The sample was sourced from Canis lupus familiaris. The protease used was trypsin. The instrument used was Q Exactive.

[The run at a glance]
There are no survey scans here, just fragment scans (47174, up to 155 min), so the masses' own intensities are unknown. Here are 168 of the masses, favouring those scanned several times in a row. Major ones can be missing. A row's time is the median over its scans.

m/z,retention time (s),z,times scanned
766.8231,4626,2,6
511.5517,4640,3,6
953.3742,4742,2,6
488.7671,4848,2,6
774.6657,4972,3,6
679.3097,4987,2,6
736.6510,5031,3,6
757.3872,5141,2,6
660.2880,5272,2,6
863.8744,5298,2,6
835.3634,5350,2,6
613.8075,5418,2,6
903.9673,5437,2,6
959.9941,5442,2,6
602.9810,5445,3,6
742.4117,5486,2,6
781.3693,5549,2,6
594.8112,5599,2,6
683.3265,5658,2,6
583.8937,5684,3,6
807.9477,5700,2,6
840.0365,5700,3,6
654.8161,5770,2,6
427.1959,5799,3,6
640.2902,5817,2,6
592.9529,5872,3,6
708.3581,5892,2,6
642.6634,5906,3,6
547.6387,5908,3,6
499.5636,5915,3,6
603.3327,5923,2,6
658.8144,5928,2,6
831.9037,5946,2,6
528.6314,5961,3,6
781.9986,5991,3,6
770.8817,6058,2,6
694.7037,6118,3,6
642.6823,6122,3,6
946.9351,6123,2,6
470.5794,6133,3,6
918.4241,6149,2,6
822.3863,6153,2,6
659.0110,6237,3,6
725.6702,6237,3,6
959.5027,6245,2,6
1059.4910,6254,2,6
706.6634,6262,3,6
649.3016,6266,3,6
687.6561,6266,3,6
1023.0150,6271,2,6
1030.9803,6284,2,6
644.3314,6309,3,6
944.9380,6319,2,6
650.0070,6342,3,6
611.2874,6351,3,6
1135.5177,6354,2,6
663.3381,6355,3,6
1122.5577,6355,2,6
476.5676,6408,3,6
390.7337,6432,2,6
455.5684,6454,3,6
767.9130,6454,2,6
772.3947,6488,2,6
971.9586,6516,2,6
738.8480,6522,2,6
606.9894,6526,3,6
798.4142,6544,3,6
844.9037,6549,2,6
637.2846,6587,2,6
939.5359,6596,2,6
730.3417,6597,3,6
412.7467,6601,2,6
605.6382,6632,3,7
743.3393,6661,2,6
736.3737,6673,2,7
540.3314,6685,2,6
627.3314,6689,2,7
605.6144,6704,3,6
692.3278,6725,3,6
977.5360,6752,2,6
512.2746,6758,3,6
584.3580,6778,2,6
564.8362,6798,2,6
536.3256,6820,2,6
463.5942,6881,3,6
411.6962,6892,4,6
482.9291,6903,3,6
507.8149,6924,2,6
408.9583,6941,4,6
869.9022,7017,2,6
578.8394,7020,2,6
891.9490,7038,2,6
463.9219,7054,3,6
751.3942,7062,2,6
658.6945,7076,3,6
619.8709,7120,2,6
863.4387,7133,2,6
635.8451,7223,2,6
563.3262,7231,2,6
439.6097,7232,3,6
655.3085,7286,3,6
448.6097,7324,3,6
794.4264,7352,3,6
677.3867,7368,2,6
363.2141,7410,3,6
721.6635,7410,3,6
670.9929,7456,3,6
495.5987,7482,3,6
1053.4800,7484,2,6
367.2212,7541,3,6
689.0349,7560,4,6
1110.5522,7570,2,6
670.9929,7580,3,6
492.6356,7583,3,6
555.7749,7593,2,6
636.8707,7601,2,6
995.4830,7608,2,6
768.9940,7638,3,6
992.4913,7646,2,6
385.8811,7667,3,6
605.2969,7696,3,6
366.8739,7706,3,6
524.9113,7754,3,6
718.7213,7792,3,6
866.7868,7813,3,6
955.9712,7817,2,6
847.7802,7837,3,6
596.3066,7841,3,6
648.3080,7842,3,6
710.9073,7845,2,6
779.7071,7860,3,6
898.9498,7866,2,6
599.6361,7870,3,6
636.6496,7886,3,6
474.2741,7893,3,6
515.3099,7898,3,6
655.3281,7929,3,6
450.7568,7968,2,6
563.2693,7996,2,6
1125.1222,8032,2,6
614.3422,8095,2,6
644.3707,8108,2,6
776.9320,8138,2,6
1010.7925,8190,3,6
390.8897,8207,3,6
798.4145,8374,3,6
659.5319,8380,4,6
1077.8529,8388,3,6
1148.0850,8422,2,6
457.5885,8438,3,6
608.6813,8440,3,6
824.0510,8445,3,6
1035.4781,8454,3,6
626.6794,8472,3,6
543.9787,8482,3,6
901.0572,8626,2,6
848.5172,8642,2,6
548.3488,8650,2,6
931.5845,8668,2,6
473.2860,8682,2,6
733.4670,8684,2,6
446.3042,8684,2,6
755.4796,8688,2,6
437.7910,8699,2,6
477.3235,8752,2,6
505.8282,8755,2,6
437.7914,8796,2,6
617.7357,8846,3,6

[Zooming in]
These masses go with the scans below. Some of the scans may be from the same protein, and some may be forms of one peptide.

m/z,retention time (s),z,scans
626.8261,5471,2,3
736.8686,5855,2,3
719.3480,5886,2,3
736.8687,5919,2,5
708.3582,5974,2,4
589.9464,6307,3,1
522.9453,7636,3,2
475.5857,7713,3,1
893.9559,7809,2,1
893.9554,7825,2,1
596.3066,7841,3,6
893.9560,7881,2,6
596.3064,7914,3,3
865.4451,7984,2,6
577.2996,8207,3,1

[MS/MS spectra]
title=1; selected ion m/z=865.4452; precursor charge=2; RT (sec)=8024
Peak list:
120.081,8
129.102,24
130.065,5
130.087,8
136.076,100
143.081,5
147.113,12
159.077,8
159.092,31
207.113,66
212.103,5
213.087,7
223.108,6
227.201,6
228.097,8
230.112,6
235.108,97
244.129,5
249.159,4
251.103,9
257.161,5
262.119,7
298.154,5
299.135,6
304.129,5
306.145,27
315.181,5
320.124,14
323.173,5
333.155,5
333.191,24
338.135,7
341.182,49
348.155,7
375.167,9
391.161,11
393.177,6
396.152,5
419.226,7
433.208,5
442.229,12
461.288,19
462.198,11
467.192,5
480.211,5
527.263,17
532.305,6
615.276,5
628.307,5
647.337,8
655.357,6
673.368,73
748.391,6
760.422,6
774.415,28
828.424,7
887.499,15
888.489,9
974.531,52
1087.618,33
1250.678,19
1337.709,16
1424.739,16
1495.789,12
Suggested sequence: YAASSYLSLTPDKWK [99%]
Protein: Ig-like domain-containing protein (A0A8C0P0U2)
What each peak is:
129.102	y1-H2O+
130.087	y1-NH3+
136.076	imm(Y)
143.081	int. AA
147.113	y1+
159.077	int. AS
159.092	imm(W)
207.113	a2+
212.103	int. AAS-H2O
213.087	int. PD
223.108	int. SY-CO
230.112	int. AAS
235.108	b2+
244.129	int. DK
251.103	int. SY
306.145	b3+
315.181	y2-H2O+
320.124	int. SSY-H2O
333.191	y2+
338.135	int. SSY
341.182	int. PDK
375.167	b4-H2O+
393.177	b4+
442.229	int. TPDK
461.288	y3+
462.198	b5-H2O+
480.211	b5+
527.263	int. PDKW
655.357	y5-H2O+
673.368	y5+
748.391	y13++
774.415	y6+
887.499	y7+
974.531	y8+
1087.618	y9+
1250.678	y10+
1337.709	y11+
1424.739	y12+
1495.789	y13+

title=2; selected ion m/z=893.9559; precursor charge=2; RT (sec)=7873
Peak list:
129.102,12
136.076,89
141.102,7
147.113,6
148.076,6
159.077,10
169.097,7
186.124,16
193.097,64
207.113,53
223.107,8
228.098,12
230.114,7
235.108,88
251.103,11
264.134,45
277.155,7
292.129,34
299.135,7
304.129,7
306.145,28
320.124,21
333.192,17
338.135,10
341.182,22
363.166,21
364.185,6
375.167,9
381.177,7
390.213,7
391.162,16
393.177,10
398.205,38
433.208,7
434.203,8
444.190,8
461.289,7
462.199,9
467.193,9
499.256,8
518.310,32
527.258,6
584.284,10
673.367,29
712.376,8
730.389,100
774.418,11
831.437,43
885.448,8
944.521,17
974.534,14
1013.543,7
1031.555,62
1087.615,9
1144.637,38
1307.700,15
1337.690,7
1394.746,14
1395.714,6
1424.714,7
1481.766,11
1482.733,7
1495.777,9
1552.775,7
Compared with scan 1, this peptide measures about 57.02 Da heavier. The peaks in common include that scan's b2+, b3+, b4+, y1+ and y2+. Moved by the same mass: that scan's y3+ to 518.310, y5+ to 730.389, y6+ to 831.437, y7+ to 944.521, y8+ to 1031.555.
Suggested sequence: YAASSYLSLTPDK[+57.0215]WK [50%]; YAASSYLSLTPD[+57.0215]KWK [25%]
Protein: Ig-like domain-containing protein (A0A8C0P0U2), if the peptide is right
What each peak is, taking the likeliest candidate:
129.102	y1-H2O+
136.076	imm(Y)
147.113	y1+
159.077	int. AS
207.113	a2+
223.107	int. SY-CO
230.114	int. AAS
235.108	b2+
251.103	int. SY
277.155	int. YL
306.145	b3+
320.124	int. SSY-H2O
333.192	y2+
338.135	int. SSY
364.185	int. SYL
375.167	b4-H2O+
393.177	b4+
398.205	int. PDK[+57.0215]
462.199	b5-H2O+
518.310	y3+
584.284	int. PDK[+57.0215]W
712.376	y5-H2O+
730.389	y5+
831.437	y6+
885.448	precursor-NH3++
944.521	y7+
1013.543	y8-H2O+
1031.555	y8+
1144.637	y9+
1307.700	y10+
1481.766	y12+

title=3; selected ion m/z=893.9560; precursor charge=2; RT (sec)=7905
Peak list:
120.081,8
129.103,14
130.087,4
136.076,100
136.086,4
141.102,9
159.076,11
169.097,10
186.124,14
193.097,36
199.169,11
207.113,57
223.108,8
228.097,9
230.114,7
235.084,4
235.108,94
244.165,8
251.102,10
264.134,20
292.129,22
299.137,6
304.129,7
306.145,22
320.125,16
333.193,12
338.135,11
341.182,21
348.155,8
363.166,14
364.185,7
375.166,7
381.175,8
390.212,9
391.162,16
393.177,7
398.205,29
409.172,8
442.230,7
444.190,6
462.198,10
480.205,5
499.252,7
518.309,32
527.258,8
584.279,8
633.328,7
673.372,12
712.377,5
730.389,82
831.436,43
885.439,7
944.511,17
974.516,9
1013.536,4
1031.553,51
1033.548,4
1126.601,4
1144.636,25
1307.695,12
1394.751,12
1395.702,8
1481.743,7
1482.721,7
Compared with scan 1, the neutral mass is about 57.02 Da heavier. Recurring here: scan 1's b2+, b3+, b4+, b5+ and y2+. Shifted by that mass: that scan's y3+ to 518.309, y5+ to 730.389, y6+ to 831.436, y7+ to 944.511, y8+ to 1031.553.
Suggested sequence: YAASSYLSLTPDK[+57.0215]WK [70%]
Protein: Ig-like domain-containing protein (A0A8C0P0U2), if the peptide is right
What each peak is:
129.103	y1-H2O+
130.087	y1-NH3+
136.076	imm(Y)
159.076	int. AS
207.113	a2+
223.108	int. SY-CO
230.114	int. AAS
235.108	b2+
251.102	int. SY
306.145	b3+
320.125	int. SSY-H2O
333.193	y2+
338.135	int. SSY
364.185	int. SYL
375.166	b4-H2O+
393.177	b4+
398.205	int. PDK[+57.0215]
409.172	int. ASSY
462.198	b5-H2O+
480.205	b5+
499.252	int. TPDK[+57.0215]
518.309	y3+
584.279	int. PDK[+57.0215]W
712.377	y5-H2O+
730.389	y5+
831.436	y6+
885.439	precursor-NH3++
944.511	y7+
1013.536	y8-H2O+
1031.553	y8+
1144.636	y9+
1307.695	y10+

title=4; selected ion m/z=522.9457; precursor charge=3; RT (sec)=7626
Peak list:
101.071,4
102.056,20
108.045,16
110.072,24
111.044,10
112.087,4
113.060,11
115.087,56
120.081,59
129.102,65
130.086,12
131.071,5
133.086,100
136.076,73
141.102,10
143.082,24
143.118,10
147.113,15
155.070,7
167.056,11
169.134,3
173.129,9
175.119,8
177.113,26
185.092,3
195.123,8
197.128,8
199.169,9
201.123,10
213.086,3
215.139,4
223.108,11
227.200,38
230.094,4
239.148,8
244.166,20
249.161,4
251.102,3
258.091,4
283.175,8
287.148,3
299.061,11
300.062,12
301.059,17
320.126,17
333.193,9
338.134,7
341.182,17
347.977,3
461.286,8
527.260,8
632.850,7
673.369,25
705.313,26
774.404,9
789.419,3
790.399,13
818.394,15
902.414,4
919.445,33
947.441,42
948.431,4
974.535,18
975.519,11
Relative to scan 1, the neutral mass is about 163.06 Da lighter. Shared peaks include scan 1's y1+, y2+, y3+, y5+ and y8+. Moved by the same mass: that scan's b3+ to 143.082 (b2+ here).
Suggested sequence: AASSYLSLTPDKWK [90%]
Protein: Ig-like domain-containing protein (A0A8C0P0U2)
What each peak is:
115.087	a2+
129.102	y1-H2O+
130.086	y1-NH3+
136.076	imm(Y)
143.082	b2+
147.113	y1+
320.126	int. SSY-H2O
333.193	y2+
338.134	int. SSY
341.182	int. PDK
461.286	y3+
527.260	int. PDKW
673.369	y5+
974.535	y8+

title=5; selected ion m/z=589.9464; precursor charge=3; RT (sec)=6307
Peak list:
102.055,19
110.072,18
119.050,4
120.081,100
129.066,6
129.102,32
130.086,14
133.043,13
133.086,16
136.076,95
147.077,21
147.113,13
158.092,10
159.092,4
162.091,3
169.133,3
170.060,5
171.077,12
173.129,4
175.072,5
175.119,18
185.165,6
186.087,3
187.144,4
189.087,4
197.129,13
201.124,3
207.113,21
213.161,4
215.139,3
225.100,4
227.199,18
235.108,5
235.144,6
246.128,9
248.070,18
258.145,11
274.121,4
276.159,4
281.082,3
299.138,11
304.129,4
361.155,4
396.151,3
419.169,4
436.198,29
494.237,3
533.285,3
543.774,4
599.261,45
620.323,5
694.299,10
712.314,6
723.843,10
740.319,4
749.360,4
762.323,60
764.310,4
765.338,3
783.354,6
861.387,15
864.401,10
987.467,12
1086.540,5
Suggested sequence: SSFSC[+57.0215]LVTHEGSTVEK [99%]
Protein: Ig-like domain-containing protein (A0A8C0P0U2)
What each peak is:
102.055	imm(E)
110.072	imm(H)
120.081	imm(F)
129.102	y1-H2O+
130.086	y1-NH3+
133.043	imm(C(cam))
147.077	a2+
147.113	y1+
175.072	b2+
258.145	y2-H2O+
276.159	y2+
304.129	b3-H2O+
361.155	int. SC[+57.0215]L
494.237	y9++
543.774	y10++
620.323	y6+
723.843	y13++
749.360	y7+
864.401	b8-H2O+
987.467	y9+
1086.540	y10+

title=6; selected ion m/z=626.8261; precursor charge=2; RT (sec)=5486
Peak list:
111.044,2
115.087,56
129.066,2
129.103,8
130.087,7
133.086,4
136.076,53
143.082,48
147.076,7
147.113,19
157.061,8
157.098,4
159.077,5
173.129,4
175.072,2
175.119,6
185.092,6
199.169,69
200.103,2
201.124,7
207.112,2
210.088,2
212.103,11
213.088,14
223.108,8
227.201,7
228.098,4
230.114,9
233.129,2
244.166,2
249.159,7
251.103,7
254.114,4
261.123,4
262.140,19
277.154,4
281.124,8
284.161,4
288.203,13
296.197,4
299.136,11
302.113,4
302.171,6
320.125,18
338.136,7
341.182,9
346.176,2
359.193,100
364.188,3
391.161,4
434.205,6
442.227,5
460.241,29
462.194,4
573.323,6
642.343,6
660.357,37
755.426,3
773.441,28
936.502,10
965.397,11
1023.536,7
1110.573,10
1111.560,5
Relative to scan 4, this peptide measures about 314.18 Da lighter. Recurring here: that scan's b2+ and y1+. Shifted by that mass: that scan's y5+ to 359.193 (y3+ here), y8+ to 660.357 (y6+ here).
Suggested sequence: AASSYLSLTPDK [99%]
Protein: Ig-like domain-containing protein (A0A8C0P0U2)
What each peak is:
115.087	a2+
129.103	y1-H2O+
130.087	y1-NH3+
136.076	imm(Y)
143.082	b2+
147.076	int. SS-CO
147.113	y1+
157.061	int. SS-H2O
159.077	int. AS
173.129	int. LS-CO
175.072	int. SS
185.092	int. PD-CO
201.124	int. LS
212.103	b3-H2O+
213.088	int. PD
223.108	int. SY-CO
230.114	b3+
249.159	int. YL-CO
251.103	int. SY
262.140	y2+
277.154	int. YL
284.161	int. SLT-H2O
299.136	b4-H2O+
302.171	int. SLT
320.125	int. SSY-H2O
338.136	int. SSY
341.182	y3-H2O+
346.176	int. SYL-H2O
359.193	y3+
364.188	int. SYL
442.227	y4-H2O+
460.241	y4+
462.194	b5-H2O+
573.323	y5+
642.343	y6-H2O+
660.357	y6+
755.426	y7-H2O+
773.441	y7+
936.502	y8+
1023.536	y9+
1110.573	y10+

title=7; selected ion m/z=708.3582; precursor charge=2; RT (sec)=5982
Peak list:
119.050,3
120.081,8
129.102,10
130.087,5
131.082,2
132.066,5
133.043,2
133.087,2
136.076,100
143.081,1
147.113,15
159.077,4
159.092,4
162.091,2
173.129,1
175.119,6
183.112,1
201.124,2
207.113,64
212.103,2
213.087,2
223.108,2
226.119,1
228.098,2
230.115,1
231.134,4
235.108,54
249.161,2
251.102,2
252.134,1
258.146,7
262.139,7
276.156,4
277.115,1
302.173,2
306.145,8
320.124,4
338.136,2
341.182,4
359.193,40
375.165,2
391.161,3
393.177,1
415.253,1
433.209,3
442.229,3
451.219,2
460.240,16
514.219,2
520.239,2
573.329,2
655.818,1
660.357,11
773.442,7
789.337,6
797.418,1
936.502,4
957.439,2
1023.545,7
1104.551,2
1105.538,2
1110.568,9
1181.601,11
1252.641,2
Against scan 6, the neutral mass is about 163.06 Da heavier. Shared peaks include that scan's y3+, y4+, y5+, y6+, y7+, y8+, y9+ and y10+. Shifted by that mass: scan 6's b2+ to 306.145 (b3+ here), b3+ to 393.177 (b4+ here).
Suggested sequence: YAASSYLSLTPDK [99%]
Protein: Ig-like domain-containing protein (A0A8C0P0U2)
What each peak is:
129.102	y1-H2O+
130.087	y1-NH3+
131.082	int. AS-CO
136.076	imm(Y)
143.081	int. AA
147.113	y1+
159.077	int. AS
173.129	int. LS-CO
183.112	int. LS-H2O
201.124	int. LS
207.113	a2+
212.103	int. AAS-H2O
213.087	int. PD
223.108	int. SY-CO
230.115	int. AAS
235.108	b2+
251.102	int. SY
262.139	y2+
302.173	int. SLT
306.145	b3+
320.124	int. SSY-H2O
338.136	int. SSY
341.182	y3-H2O+
359.193	y3+
375.165	b4-H2O+
393.177	b4+
415.253	int. LSLT
442.229	y4-H2O+
451.219	int. SSYL
460.240	y4+
573.329	y5+
660.357	y6+
773.442	y7+
936.502	y8+
1023.545	y9+
1110.568	y10+
1181.601	y11+
1252.641	y12+

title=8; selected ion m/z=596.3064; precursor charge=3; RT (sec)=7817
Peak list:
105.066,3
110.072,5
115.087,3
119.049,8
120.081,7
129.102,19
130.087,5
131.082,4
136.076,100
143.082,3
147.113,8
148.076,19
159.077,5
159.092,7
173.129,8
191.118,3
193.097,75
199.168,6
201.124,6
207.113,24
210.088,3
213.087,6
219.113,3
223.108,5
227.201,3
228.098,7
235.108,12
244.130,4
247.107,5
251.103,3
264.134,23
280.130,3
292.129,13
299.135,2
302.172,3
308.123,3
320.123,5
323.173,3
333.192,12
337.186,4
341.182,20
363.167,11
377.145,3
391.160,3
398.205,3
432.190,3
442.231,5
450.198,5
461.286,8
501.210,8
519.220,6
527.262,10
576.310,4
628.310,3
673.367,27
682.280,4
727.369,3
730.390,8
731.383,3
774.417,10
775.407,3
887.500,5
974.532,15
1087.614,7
Against scan 1, this peptide measures about 57.02 Da heavier. Recurring here: that scan's y1+, y2+, y3+, y5+, y6+, y7+, y8+ and y9+. Shifted by that mass: scan 1's b2+ to 292.129, b3+ to 363.167, b4+ to 450.198.
Suggested sequence: [+57.0215]-YAASSYLSLTPDKWK [70%]
Protein: Ig-like domain-containing protein (A0A8C0P0U2), if the peptide is right
What each peak is:
115.087	int. AA-CO
129.102	y1-H2O+
130.087	y1-NH3+
131.082	int. AS-CO
136.076	imm(Y)
143.082	int. AA
147.113	y1+
159.077	int. AS
159.092	imm(W)
173.129	int. LS-CO
193.097	a1+
201.124	int. LS
213.087	int. PD
223.108	int. SY-CO
244.130	int. DK
251.103	int. SY
264.134	a2+
292.129	b2+
302.172	int. SLT
333.192	y2+
337.186	y5++
341.182	int. PDK
363.167	b3+
432.190	b4-H2O+
442.231	int. TPDK
450.198	b4+
461.286	y3+
519.220	b5-H2O+
527.262	int. PDKW
576.310	y4+
673.367	y5+
682.280	b6-H2O+
774.417	y6+
887.500	y7+
974.532	y8+
1087.614	y9+

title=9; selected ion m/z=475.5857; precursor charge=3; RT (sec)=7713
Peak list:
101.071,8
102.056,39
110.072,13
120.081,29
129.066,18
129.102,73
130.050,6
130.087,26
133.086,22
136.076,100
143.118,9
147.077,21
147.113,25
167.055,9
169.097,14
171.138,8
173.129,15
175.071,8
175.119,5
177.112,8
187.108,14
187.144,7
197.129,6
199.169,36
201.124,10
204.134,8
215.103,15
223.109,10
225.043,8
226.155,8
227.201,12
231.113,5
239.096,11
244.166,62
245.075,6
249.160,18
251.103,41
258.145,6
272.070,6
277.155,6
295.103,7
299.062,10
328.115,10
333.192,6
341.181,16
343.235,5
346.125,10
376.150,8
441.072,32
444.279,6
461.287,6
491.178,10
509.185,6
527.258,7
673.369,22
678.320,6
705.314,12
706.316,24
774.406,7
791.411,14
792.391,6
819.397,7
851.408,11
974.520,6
Compared with scan 4, the neutral mass is about 142.08 Da lighter. Recurring here: scan 4's y1+, y2+, y3+, y5+ and y8+.
Suggested sequence: SSYLSLTPDKWK [90%]
Protein: Ig-like domain-containing protein (A0A8C0P0U2)
What each peak is:
129.102	y1-H2O+
130.087	y1-NH3+
136.076	imm(Y)
147.077	a2+
147.113	y1+
175.071	b2+
333.192	y2+
341.181	int. PDK
461.287	y3+
527.258	int. PDKW
673.369	y5+
774.406	y6+
974.520	y8+

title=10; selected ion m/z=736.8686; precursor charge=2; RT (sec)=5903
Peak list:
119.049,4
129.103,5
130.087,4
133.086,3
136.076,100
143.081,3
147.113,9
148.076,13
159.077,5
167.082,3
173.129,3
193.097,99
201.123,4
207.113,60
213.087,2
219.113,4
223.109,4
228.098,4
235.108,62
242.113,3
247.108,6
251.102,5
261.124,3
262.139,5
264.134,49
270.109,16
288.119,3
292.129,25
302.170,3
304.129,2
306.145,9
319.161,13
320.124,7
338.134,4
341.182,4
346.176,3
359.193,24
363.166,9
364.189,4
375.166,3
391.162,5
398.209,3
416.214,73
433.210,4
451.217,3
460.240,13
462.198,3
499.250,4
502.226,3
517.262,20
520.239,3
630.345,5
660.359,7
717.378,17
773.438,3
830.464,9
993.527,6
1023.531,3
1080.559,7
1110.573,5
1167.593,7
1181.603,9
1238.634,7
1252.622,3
Against scan 7, this peptide measures about 57.02 Da heavier. The peaks in common include that scan's b2+, b3+ and y1+. Shifted by that mass: that scan's y2+ to 319.161, y3+ to 416.214, y4+ to 517.262, y5+ to 630.345, y6+ to 717.378.
Suggested sequence: YAASSYLSLTPD[+57.0215]K [70%]
Protein: Ig-like domain-containing protein (A0A8C0P0U2), if the peptide is right
What each peak is:
129.103	y1-H2O+
130.087	y1-NH3+
136.076	imm(Y)
143.081	int. AA
147.113	y1+
159.077	int. AS
173.129	int. LS-CO
201.123	int. LS
207.113	a2+
223.109	int. SY-CO
235.108	b2+
242.113	int. PD[+57.0215]-CO
251.102	int. SY
270.109	int. PD[+57.0215]
302.170	int. SLT
306.145	b3+
319.161	y2+
320.124	int. SSY-H2O
338.134	int. SSY
346.176	int. SYL-H2O
359.193	y6++
364.189	int. SYL
375.166	b4-H2O+
416.214	y3+
451.217	int. SSYL
462.198	b5-H2O+
499.250	y4-H2O+
517.262	y4+
630.345	y5+
717.378	y6+
830.464	y7+
993.527	y8+
1080.559	y9+
1167.593	y10+
1238.634	y11+

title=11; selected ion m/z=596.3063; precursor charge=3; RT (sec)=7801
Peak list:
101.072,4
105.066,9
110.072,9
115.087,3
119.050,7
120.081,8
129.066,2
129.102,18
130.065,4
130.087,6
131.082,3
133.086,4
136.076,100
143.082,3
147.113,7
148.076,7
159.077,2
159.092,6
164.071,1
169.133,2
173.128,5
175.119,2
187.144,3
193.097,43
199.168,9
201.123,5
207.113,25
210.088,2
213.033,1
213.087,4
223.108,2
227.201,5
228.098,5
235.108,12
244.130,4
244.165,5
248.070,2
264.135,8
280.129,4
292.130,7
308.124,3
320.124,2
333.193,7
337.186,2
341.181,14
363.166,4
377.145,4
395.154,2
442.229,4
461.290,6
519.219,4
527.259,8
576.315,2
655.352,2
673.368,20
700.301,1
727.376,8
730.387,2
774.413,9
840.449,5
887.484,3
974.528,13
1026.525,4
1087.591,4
Relative to scan 1, this peptide measures about 57.02 Da heavier. The peaks in common include that scan's y1+, y2+, y3+, y5+, y6+ and y8+. Shifted by that mass: that scan's b2+ to 292.130, b3+ to 363.166.
Suggested sequence: [+57.0215]-YAASSYLSLTPDKWK [70%]
Protein: Ig-like domain-containing protein (A0A8C0P0U2), if the peptide is right
What each peak is:
115.087	int. AA-CO
129.102	y1-H2O+
130.087	y1-NH3+
131.082	int. AS-CO
136.076	imm(Y)
143.082	int. AA
147.113	y1+
159.077	int. AS
159.092	imm(W)
173.128	int. LS-CO
193.097	a1+
201.123	int. LS
213.087	int. PD
244.130	int. DK
264.135	a2+
292.130	b2+
333.193	y2+
337.186	y5++
341.181	int. PDK
363.166	b3+
442.229	int. TPDK
461.290	y3+
519.219	b5-H2O+
527.259	int. PDKW
576.315	y4+
655.352	y5-H2O+
673.368	y5+
700.301	b6+
774.413	y6+
974.528	y8+

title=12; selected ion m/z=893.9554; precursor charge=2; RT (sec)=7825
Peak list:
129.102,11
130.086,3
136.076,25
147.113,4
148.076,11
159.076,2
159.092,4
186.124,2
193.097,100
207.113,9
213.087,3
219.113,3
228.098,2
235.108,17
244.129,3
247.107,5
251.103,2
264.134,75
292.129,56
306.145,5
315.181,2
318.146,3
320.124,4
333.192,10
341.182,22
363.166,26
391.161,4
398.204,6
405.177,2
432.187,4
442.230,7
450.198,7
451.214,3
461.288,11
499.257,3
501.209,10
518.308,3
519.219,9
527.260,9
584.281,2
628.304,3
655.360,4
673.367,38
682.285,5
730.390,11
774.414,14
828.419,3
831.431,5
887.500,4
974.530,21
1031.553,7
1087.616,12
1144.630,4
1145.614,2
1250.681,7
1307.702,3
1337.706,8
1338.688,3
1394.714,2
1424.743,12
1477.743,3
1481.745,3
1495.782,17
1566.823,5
Against scan 1, the neutral mass is about 57.02 Da heavier. The peaks in common include that scan's y6+, y7+, y8+, y9+, y10+, y11+, y12+ and y13+. Moved by the same mass: that scan's b2+ to 292.129, b3+ to 363.166, b4+ to 450.198.
Suggested sequence: [+57.0215]-YAASSYLSLTPDKWK [85%]
Protein: Ig-like domain-containing protein (A0A8C0P0U2)
What each peak is:
129.102	y1-H2O+
130.086	y1-NH3+
136.076	imm(Y)
147.113	y1+
159.076	int. AS
159.092	imm(W)
193.097	a1+
213.087	int. PD
244.129	int. DK
251.103	int. SY
264.134	a2+
292.129	b2+
315.181	y2-H2O+
333.192	y2+
341.182	int. PDK
363.166	b3+
432.187	b4-H2O+
442.230	int. TPDK
450.198	b4+
461.288	y3+
519.219	b5-H2O+
527.260	int. PDKW
655.360	y5-H2O+
673.367	y5+
682.285	b6-H2O+
774.414	y6+
887.500	y7+
974.530	y8+
1087.616	y9+
1250.681	y10+
1337.706	y11+
1424.743	y12+
1495.782	y13+
1566.823	y14+

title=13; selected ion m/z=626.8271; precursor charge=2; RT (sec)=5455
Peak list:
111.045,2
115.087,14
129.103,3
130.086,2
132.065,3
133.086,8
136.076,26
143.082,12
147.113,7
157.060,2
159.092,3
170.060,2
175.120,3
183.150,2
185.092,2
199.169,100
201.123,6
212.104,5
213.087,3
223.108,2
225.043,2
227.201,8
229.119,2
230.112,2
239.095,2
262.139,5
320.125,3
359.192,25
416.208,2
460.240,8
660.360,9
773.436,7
The same precursor as scan 6. The peaks in common include scan 6's b2+, b3+, y1+, y2+, y3+, y4+, y6+ and y7+.
Suggested sequence: AASSYLSLTPDK [99%]
Protein: Ig-like domain-containing protein (A0A8C0P0U2)
What each peak is:
115.087	a2+
129.103	y1-H2O+
130.086	y1-NH3+
136.076	imm(Y)
143.082	b2+
147.113	y1+
185.092	int. PD-CO
201.123	int. LS
212.104	b3-H2O+
213.087	int. PD
230.112	b3+
262.139	y2+
359.192	y3+
460.240	y4+
660.360	y6+
773.436	y7+

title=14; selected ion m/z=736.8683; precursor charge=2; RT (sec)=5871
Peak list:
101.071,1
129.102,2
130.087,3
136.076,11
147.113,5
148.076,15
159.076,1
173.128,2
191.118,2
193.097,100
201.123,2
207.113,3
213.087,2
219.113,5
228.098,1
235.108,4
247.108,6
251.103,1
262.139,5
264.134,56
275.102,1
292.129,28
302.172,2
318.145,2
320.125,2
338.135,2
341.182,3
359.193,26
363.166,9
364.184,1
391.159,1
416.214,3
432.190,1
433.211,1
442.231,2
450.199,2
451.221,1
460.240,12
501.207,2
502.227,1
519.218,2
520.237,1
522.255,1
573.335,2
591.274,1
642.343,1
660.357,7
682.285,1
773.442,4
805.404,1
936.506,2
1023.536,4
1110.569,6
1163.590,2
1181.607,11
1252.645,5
Against scan 7, this peptide measures about 57.02 Da heavier. Shared peaks include scan 7's y4+, y6+, y7+, y8+, y9+, y10+, y11+ and y12+. Shifted by that mass: scan 7's b2+ to 292.129, b3+ to 363.166, b4+ to 450.199.
Suggested sequence: [+57.0215]-YAASSYLSLTPDK [85%]
Protein: Ig-like domain-containing protein (A0A8C0P0U2)
What each peak is:
129.102	y1-H2O+
130.087	y1-NH3+
136.076	imm(Y)
147.113	y1+
159.076	int. AS
173.128	int. LS-CO
193.097	a1+
201.123	int. LS
213.087	int. PD
251.103	int. SY
262.139	y2+
264.134	a2+
292.129	b2+
302.172	int. SLT
320.125	int. SSY-H2O
338.135	int. SSY
341.182	y3-H2O+
359.193	y3+
363.166	b3+
432.190	b4-H2O+
442.231	y4-H2O+
450.199	b4+
451.221	int. SSYL
460.240	y4+
519.218	b5-H2O+
642.343	y6-H2O+
660.357	y6+
682.285	b6-H2O+
773.442	y7+
936.506	y8+
1023.536	y9+
1110.569	y10+
1163.590	y11-H2O+
1181.607	y11+
1252.645	y12+

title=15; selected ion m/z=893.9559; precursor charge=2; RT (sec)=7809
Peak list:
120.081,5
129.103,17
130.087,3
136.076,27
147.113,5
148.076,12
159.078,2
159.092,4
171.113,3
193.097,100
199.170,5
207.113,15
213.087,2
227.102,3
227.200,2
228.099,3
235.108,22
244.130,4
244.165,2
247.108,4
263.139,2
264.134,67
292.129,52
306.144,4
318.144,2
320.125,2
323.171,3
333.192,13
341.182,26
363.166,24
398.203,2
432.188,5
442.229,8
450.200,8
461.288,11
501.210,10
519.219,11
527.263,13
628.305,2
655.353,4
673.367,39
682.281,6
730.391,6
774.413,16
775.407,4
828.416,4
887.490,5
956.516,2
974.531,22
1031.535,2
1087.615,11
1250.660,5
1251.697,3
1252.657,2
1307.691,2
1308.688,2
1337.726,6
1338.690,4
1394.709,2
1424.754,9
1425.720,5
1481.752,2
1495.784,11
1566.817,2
The same precursor as scan 12 and at about the same time. Shared peaks include scan 12's y6+, y7+, y8+, y9+, y11+, y12+, y13+ and y14+.
Suggested sequence: [+57.0215]-YAASSYLSLTPDKWK [90%]
Protein: Ig-like domain-containing protein (A0A8C0P0U2)
What each peak is:
129.103	y1-H2O+
130.087	y1-NH3+
136.076	imm(Y)
147.113	y1+
159.078	int. AS
159.092	imm(W)
193.097	a1+
213.087	int. PD
244.130	int. DK
264.134	a2+
292.129	b2+
333.192	y2+
341.182	int. PDK
363.166	b3+
432.188	b4-H2O+
442.229	int. TPDK
450.200	b4+
461.288	y3+
519.219	b5-H2O+
527.263	int. PDKW
655.353	y5-H2O+
673.367	y5+
682.281	b6-H2O+
774.413	y6+
775.407	y14-NH3++
887.490	y7+
956.516	y8-H2O+
974.531	y8+
1087.615	y9+
1337.726	y11+
1424.754	y12+
1495.784	y13+
1566.817	y14+

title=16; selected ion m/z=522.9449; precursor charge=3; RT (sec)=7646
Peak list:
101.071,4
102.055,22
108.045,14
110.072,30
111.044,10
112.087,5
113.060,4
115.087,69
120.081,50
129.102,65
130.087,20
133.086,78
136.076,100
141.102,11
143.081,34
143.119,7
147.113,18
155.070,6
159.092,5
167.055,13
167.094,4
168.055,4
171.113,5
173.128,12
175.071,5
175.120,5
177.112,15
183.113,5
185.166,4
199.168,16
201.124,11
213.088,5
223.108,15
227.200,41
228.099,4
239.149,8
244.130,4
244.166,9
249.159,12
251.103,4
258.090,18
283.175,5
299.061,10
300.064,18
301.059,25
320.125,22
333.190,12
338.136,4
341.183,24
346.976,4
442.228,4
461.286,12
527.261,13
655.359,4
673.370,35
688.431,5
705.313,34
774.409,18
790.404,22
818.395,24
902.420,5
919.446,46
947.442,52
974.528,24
Same precursor as scan 4 and at about the same time. Recurring here: that scan's b2+, y1+, y2+, y3+, y5+ and y8+.
Suggested sequence: AASSYLSLTPDKWK [99%]
Protein: Ig-like domain-containing protein (A0A8C0P0U2)
What each peak is:
115.087	a2+
129.102	y1-H2O+
130.087	y1-NH3+
136.076	imm(Y)
143.081	b2+
147.113	y1+
159.092	imm(W)
320.125	int. SSY-H2O
333.190	y2+
338.136	int. SSY
341.183	int. PDK
442.228	int. TPDK
461.286	y3+
527.261	int. PDKW
655.359	y5-H2O+
673.370	y5+
774.409	y6+
974.528	y8+

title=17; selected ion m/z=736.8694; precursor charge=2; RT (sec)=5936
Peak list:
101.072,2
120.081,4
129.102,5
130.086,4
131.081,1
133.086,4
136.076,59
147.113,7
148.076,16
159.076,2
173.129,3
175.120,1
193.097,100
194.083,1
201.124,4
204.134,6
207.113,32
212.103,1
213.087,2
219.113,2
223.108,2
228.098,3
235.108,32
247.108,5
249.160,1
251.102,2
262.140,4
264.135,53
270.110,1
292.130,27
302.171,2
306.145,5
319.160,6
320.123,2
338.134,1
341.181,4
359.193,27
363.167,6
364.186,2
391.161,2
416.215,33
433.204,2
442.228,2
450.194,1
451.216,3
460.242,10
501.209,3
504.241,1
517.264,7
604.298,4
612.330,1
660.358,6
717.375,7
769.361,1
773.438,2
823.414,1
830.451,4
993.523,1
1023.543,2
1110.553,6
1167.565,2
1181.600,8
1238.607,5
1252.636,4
Same precursor as scan 14. Recurring here: scan 14's y3+, y4+, y6+, y7+, y9+, y10+, y11+ and y12+.
Suggested sequence: [+57.0215]-YAASSYLSLTPDK [90%]
Protein: Ig-like domain-containing protein (A0A8C0P0U2)
What each peak is:
129.102	y1-H2O+
130.086	y1-NH3+
131.081	int. AS-CO
136.076	imm(Y)
147.113	y1+
159.076	int. AS
173.129	int. LS-CO
193.097	a1+
201.124	int. LS
213.087	int. PD
223.108	int. SY-CO
251.102	int. SY
262.140	y2+
264.135	a2+
292.130	b2+
302.171	int. SLT
320.123	int. SSY-H2O
338.134	int. SSY
341.181	y3-H2O+
359.193	y3+
363.167	b3+
364.186	int. SYL
442.228	y4-H2O+
450.194	b4+
451.216	int. SSYL
460.242	y4+
660.358	y6+
773.438	y7+
1023.543	y9+
1110.553	y10+
1181.600	y11+
1252.636	y12+

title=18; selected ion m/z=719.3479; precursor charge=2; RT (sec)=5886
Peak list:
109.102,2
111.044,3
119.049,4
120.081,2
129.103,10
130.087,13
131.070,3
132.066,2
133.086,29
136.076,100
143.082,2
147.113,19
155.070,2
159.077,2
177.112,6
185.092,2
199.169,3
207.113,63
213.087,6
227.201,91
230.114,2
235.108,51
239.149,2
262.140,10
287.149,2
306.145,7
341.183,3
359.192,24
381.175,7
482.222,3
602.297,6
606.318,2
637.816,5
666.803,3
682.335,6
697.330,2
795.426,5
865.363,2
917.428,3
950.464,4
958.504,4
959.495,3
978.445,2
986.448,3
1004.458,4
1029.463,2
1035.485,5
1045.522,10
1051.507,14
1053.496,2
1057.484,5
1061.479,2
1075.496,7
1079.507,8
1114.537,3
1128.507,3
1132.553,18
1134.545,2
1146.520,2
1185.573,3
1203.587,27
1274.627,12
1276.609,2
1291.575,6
Suggested sequence: none found

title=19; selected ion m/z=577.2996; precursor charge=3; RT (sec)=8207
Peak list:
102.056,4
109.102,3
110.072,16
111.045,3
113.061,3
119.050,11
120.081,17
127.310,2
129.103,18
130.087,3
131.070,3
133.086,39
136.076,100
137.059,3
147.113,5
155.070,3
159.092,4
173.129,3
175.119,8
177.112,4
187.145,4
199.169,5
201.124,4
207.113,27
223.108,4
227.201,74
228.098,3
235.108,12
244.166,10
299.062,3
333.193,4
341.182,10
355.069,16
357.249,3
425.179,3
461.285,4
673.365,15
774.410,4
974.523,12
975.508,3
Same neutral mass as scan 1, at another charge, but 3 min later. The peaks in common include that scan's b2+, y1+, y2+, y3+, y5+, y6+ and y8+.
Suggested sequence: YAASSYLSLTPDKWK [99%]
Protein: Ig-like domain-containing protein (A0A8C0P0U2)
What each peak is:
129.103	y1-H2O+
130.087	y1-NH3+
136.076	imm(Y)
147.113	y1+
159.092	imm(W)
173.129	int. LS-CO
201.124	int. LS
207.113	a2+
235.108	b2+
333.193	y2+
341.182	int. PDK
461.285	y3+
673.365	y5+
774.410	y6+
974.523	y8+

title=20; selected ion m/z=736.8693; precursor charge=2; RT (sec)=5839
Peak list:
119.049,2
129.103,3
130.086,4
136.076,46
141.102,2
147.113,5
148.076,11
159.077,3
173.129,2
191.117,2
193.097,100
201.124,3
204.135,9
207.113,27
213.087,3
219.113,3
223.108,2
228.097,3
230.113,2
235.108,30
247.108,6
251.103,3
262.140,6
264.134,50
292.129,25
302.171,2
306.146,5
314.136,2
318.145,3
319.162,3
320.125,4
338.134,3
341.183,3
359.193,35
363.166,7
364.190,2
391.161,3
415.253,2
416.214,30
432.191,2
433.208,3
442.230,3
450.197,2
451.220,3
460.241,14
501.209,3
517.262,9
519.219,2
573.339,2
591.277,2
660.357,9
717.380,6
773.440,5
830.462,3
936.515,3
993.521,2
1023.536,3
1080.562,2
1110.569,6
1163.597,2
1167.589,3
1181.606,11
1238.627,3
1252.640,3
The same precursor as scan 17, but 2 min earlier. Shared peaks include scan 17's y3+, y4+, y6+, y7+, y9+, y10+, y11+ and y12+.
Suggested sequence: [+57.0215]-YAASSYLSLTPDK [75%]
Protein: Ig-like domain-containing protein (A0A8C0P0U2), if the peptide is right
What each peak is:
129.103	y1-H2O+
130.086	y1-NH3+
136.076	imm(Y)
147.113	y1+
159.077	int. AS
173.129	int. LS-CO
193.097	a1+
201.124	int. LS
213.087	int. PD
223.108	int. SY-CO
230.113	int. AAS
251.103	int. SY
262.140	y2+
264.134	a2+
292.129	b2+
302.171	int. SLT
314.136	int. TPD
320.125	int. SSY-H2O
338.134	int. SSY
341.183	y3-H2O+
359.193	y3+
363.166	b3+
364.190	int. SYL
415.253	int. LSLT
432.191	b4-H2O+
442.230	y4-H2O+
450.197	b4+
451.220	int. SSYL
460.241	y4+
519.219	b5-H2O+
660.357	y6+
773.440	y7+
1023.536	y9+
1110.569	y10+
1163.597	y11-H2O+
1181.606	y11+
1252.640	y12+

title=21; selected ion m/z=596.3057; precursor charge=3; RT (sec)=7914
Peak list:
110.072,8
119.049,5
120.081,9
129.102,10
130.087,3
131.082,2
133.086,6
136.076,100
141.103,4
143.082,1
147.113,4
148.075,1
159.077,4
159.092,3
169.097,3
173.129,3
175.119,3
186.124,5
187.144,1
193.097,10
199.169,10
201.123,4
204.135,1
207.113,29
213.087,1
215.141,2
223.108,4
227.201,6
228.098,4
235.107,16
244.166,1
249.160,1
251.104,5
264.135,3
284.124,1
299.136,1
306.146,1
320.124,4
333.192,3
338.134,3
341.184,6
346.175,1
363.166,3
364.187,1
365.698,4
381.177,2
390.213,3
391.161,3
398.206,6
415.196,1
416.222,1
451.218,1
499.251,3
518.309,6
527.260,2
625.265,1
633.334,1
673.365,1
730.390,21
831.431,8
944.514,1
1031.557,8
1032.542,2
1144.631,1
Relative to scan 19, the neutral mass is about 57.02 Da heavier. Shared peaks include scan 19's b2+, y1+ and y2+. Shifted by that mass: scan 19's y3+ to 518.309, y5+ to 730.390, y6+ to 831.431, y8+ to 1031.557.
Suggested sequence: YAASSYLSLTPDK[+57.0215]WK [70%]
Protein: Ig-like domain-containing protein (A0A8C0P0U2), if the peptide is right
What each peak is:
129.102	y1-H2O+
130.087	y1-NH3+
131.082	int. AS-CO
136.076	imm(Y)
143.082	int. AA
147.113	y1+
159.077	int. AS
159.092	imm(W)
173.129	int. LS-CO
187.144	int. LT-CO
201.123	int. LS
207.113	a2+
213.087	int. PD
215.141	int. LT
223.108	int. SY-CO
235.107	b2+
251.104	int. SY
306.146	b3+
320.124	int. SSY-H2O
333.192	y2+
338.134	int. SSY
346.175	int. SYL-H2O
364.187	int. SYL
365.698	y5++
398.206	int. PDK[+57.0215]
416.222	y6++
451.218	int. SSYL
499.251	int. TPDK[+57.0215]
518.309	y3+
625.265	b6-H2O+
633.334	y4+
730.390	y5+
831.431	y6+
944.514	y7+
1031.557	y8+
1144.631	y9+

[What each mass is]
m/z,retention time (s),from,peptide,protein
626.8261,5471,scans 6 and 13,AASSYLSLTPDK,Ig-like domain-containing protein (A0A8C0P0U2)
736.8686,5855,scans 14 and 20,[+57.0215]-YAASSYLSLTPDK,Ig-like domain-containing protein (A0A8C0P0U2)
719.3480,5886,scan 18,no label,-
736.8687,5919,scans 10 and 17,[+57.0215]-YAASSYLSLTPDK,Ig-like domain-containing protein (A0A8C0P0U2)
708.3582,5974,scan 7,YAASSYLSLTPDK,Ig-like domain-containing protein (A0A8C0P0U2)
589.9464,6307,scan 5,SSFSC[+57.0215]LVTHEGSTVEK,Ig-like domain-containing protein (A0A8C0P0U2)
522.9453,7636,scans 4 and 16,AASSYLSLTPDKWK,Ig-like domain-containing protein (A0A8C0P0U2)
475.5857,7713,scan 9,SSYLSLTPDKWK,Ig-like domain-containing protein (A0A8C0P0U2)
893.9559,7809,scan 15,[+57.0215]-YAASSYLSLTPDKWK,Ig-like domain-containing protein (A0A8C0P0U2)
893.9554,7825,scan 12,[+57.0215]-YAASSYLSLTPDKWK,Ig-like domain-containing protein (A0A8C0P0U2)
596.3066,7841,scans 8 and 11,[+57.0215]-YAASSYLSLTPDKWK (uncertain),"Ig-like domain-containing protein (A0A8C0P0U2), if the peptide is right"
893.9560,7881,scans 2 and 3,YAASSYLSLTPDK[+57.0215]WK (uncertain),"Ig-like domain-containing protein (A0A8C0P0U2), if the peptide is right"
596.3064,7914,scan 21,YAASSYLSLTPDK[+57.0215]WK (uncertain),"Ig-like domain-containing protein (A0A8C0P0U2), if the peptide is right"
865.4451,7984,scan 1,YAASSYLSLTPDKWK,Ig-like domain-containing protein (A0A8C0P0U2)
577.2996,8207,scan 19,YAASSYLSLTPDKWK,Ig-like domain-containing protein (A0A8C0P0U2)

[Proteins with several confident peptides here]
- Scans 1, 4, 5, 6, 7, 9, 12, 13, 14, 15, 16, 17 and 19: 6 peptides of Ig-like domain-containing protein (A0A8C0P0U2). These scans cover residues 187-201 and 204-219 of its 227 residues. Scans 2, 3, 8, 10, 11, 20 and 21 may belong here too.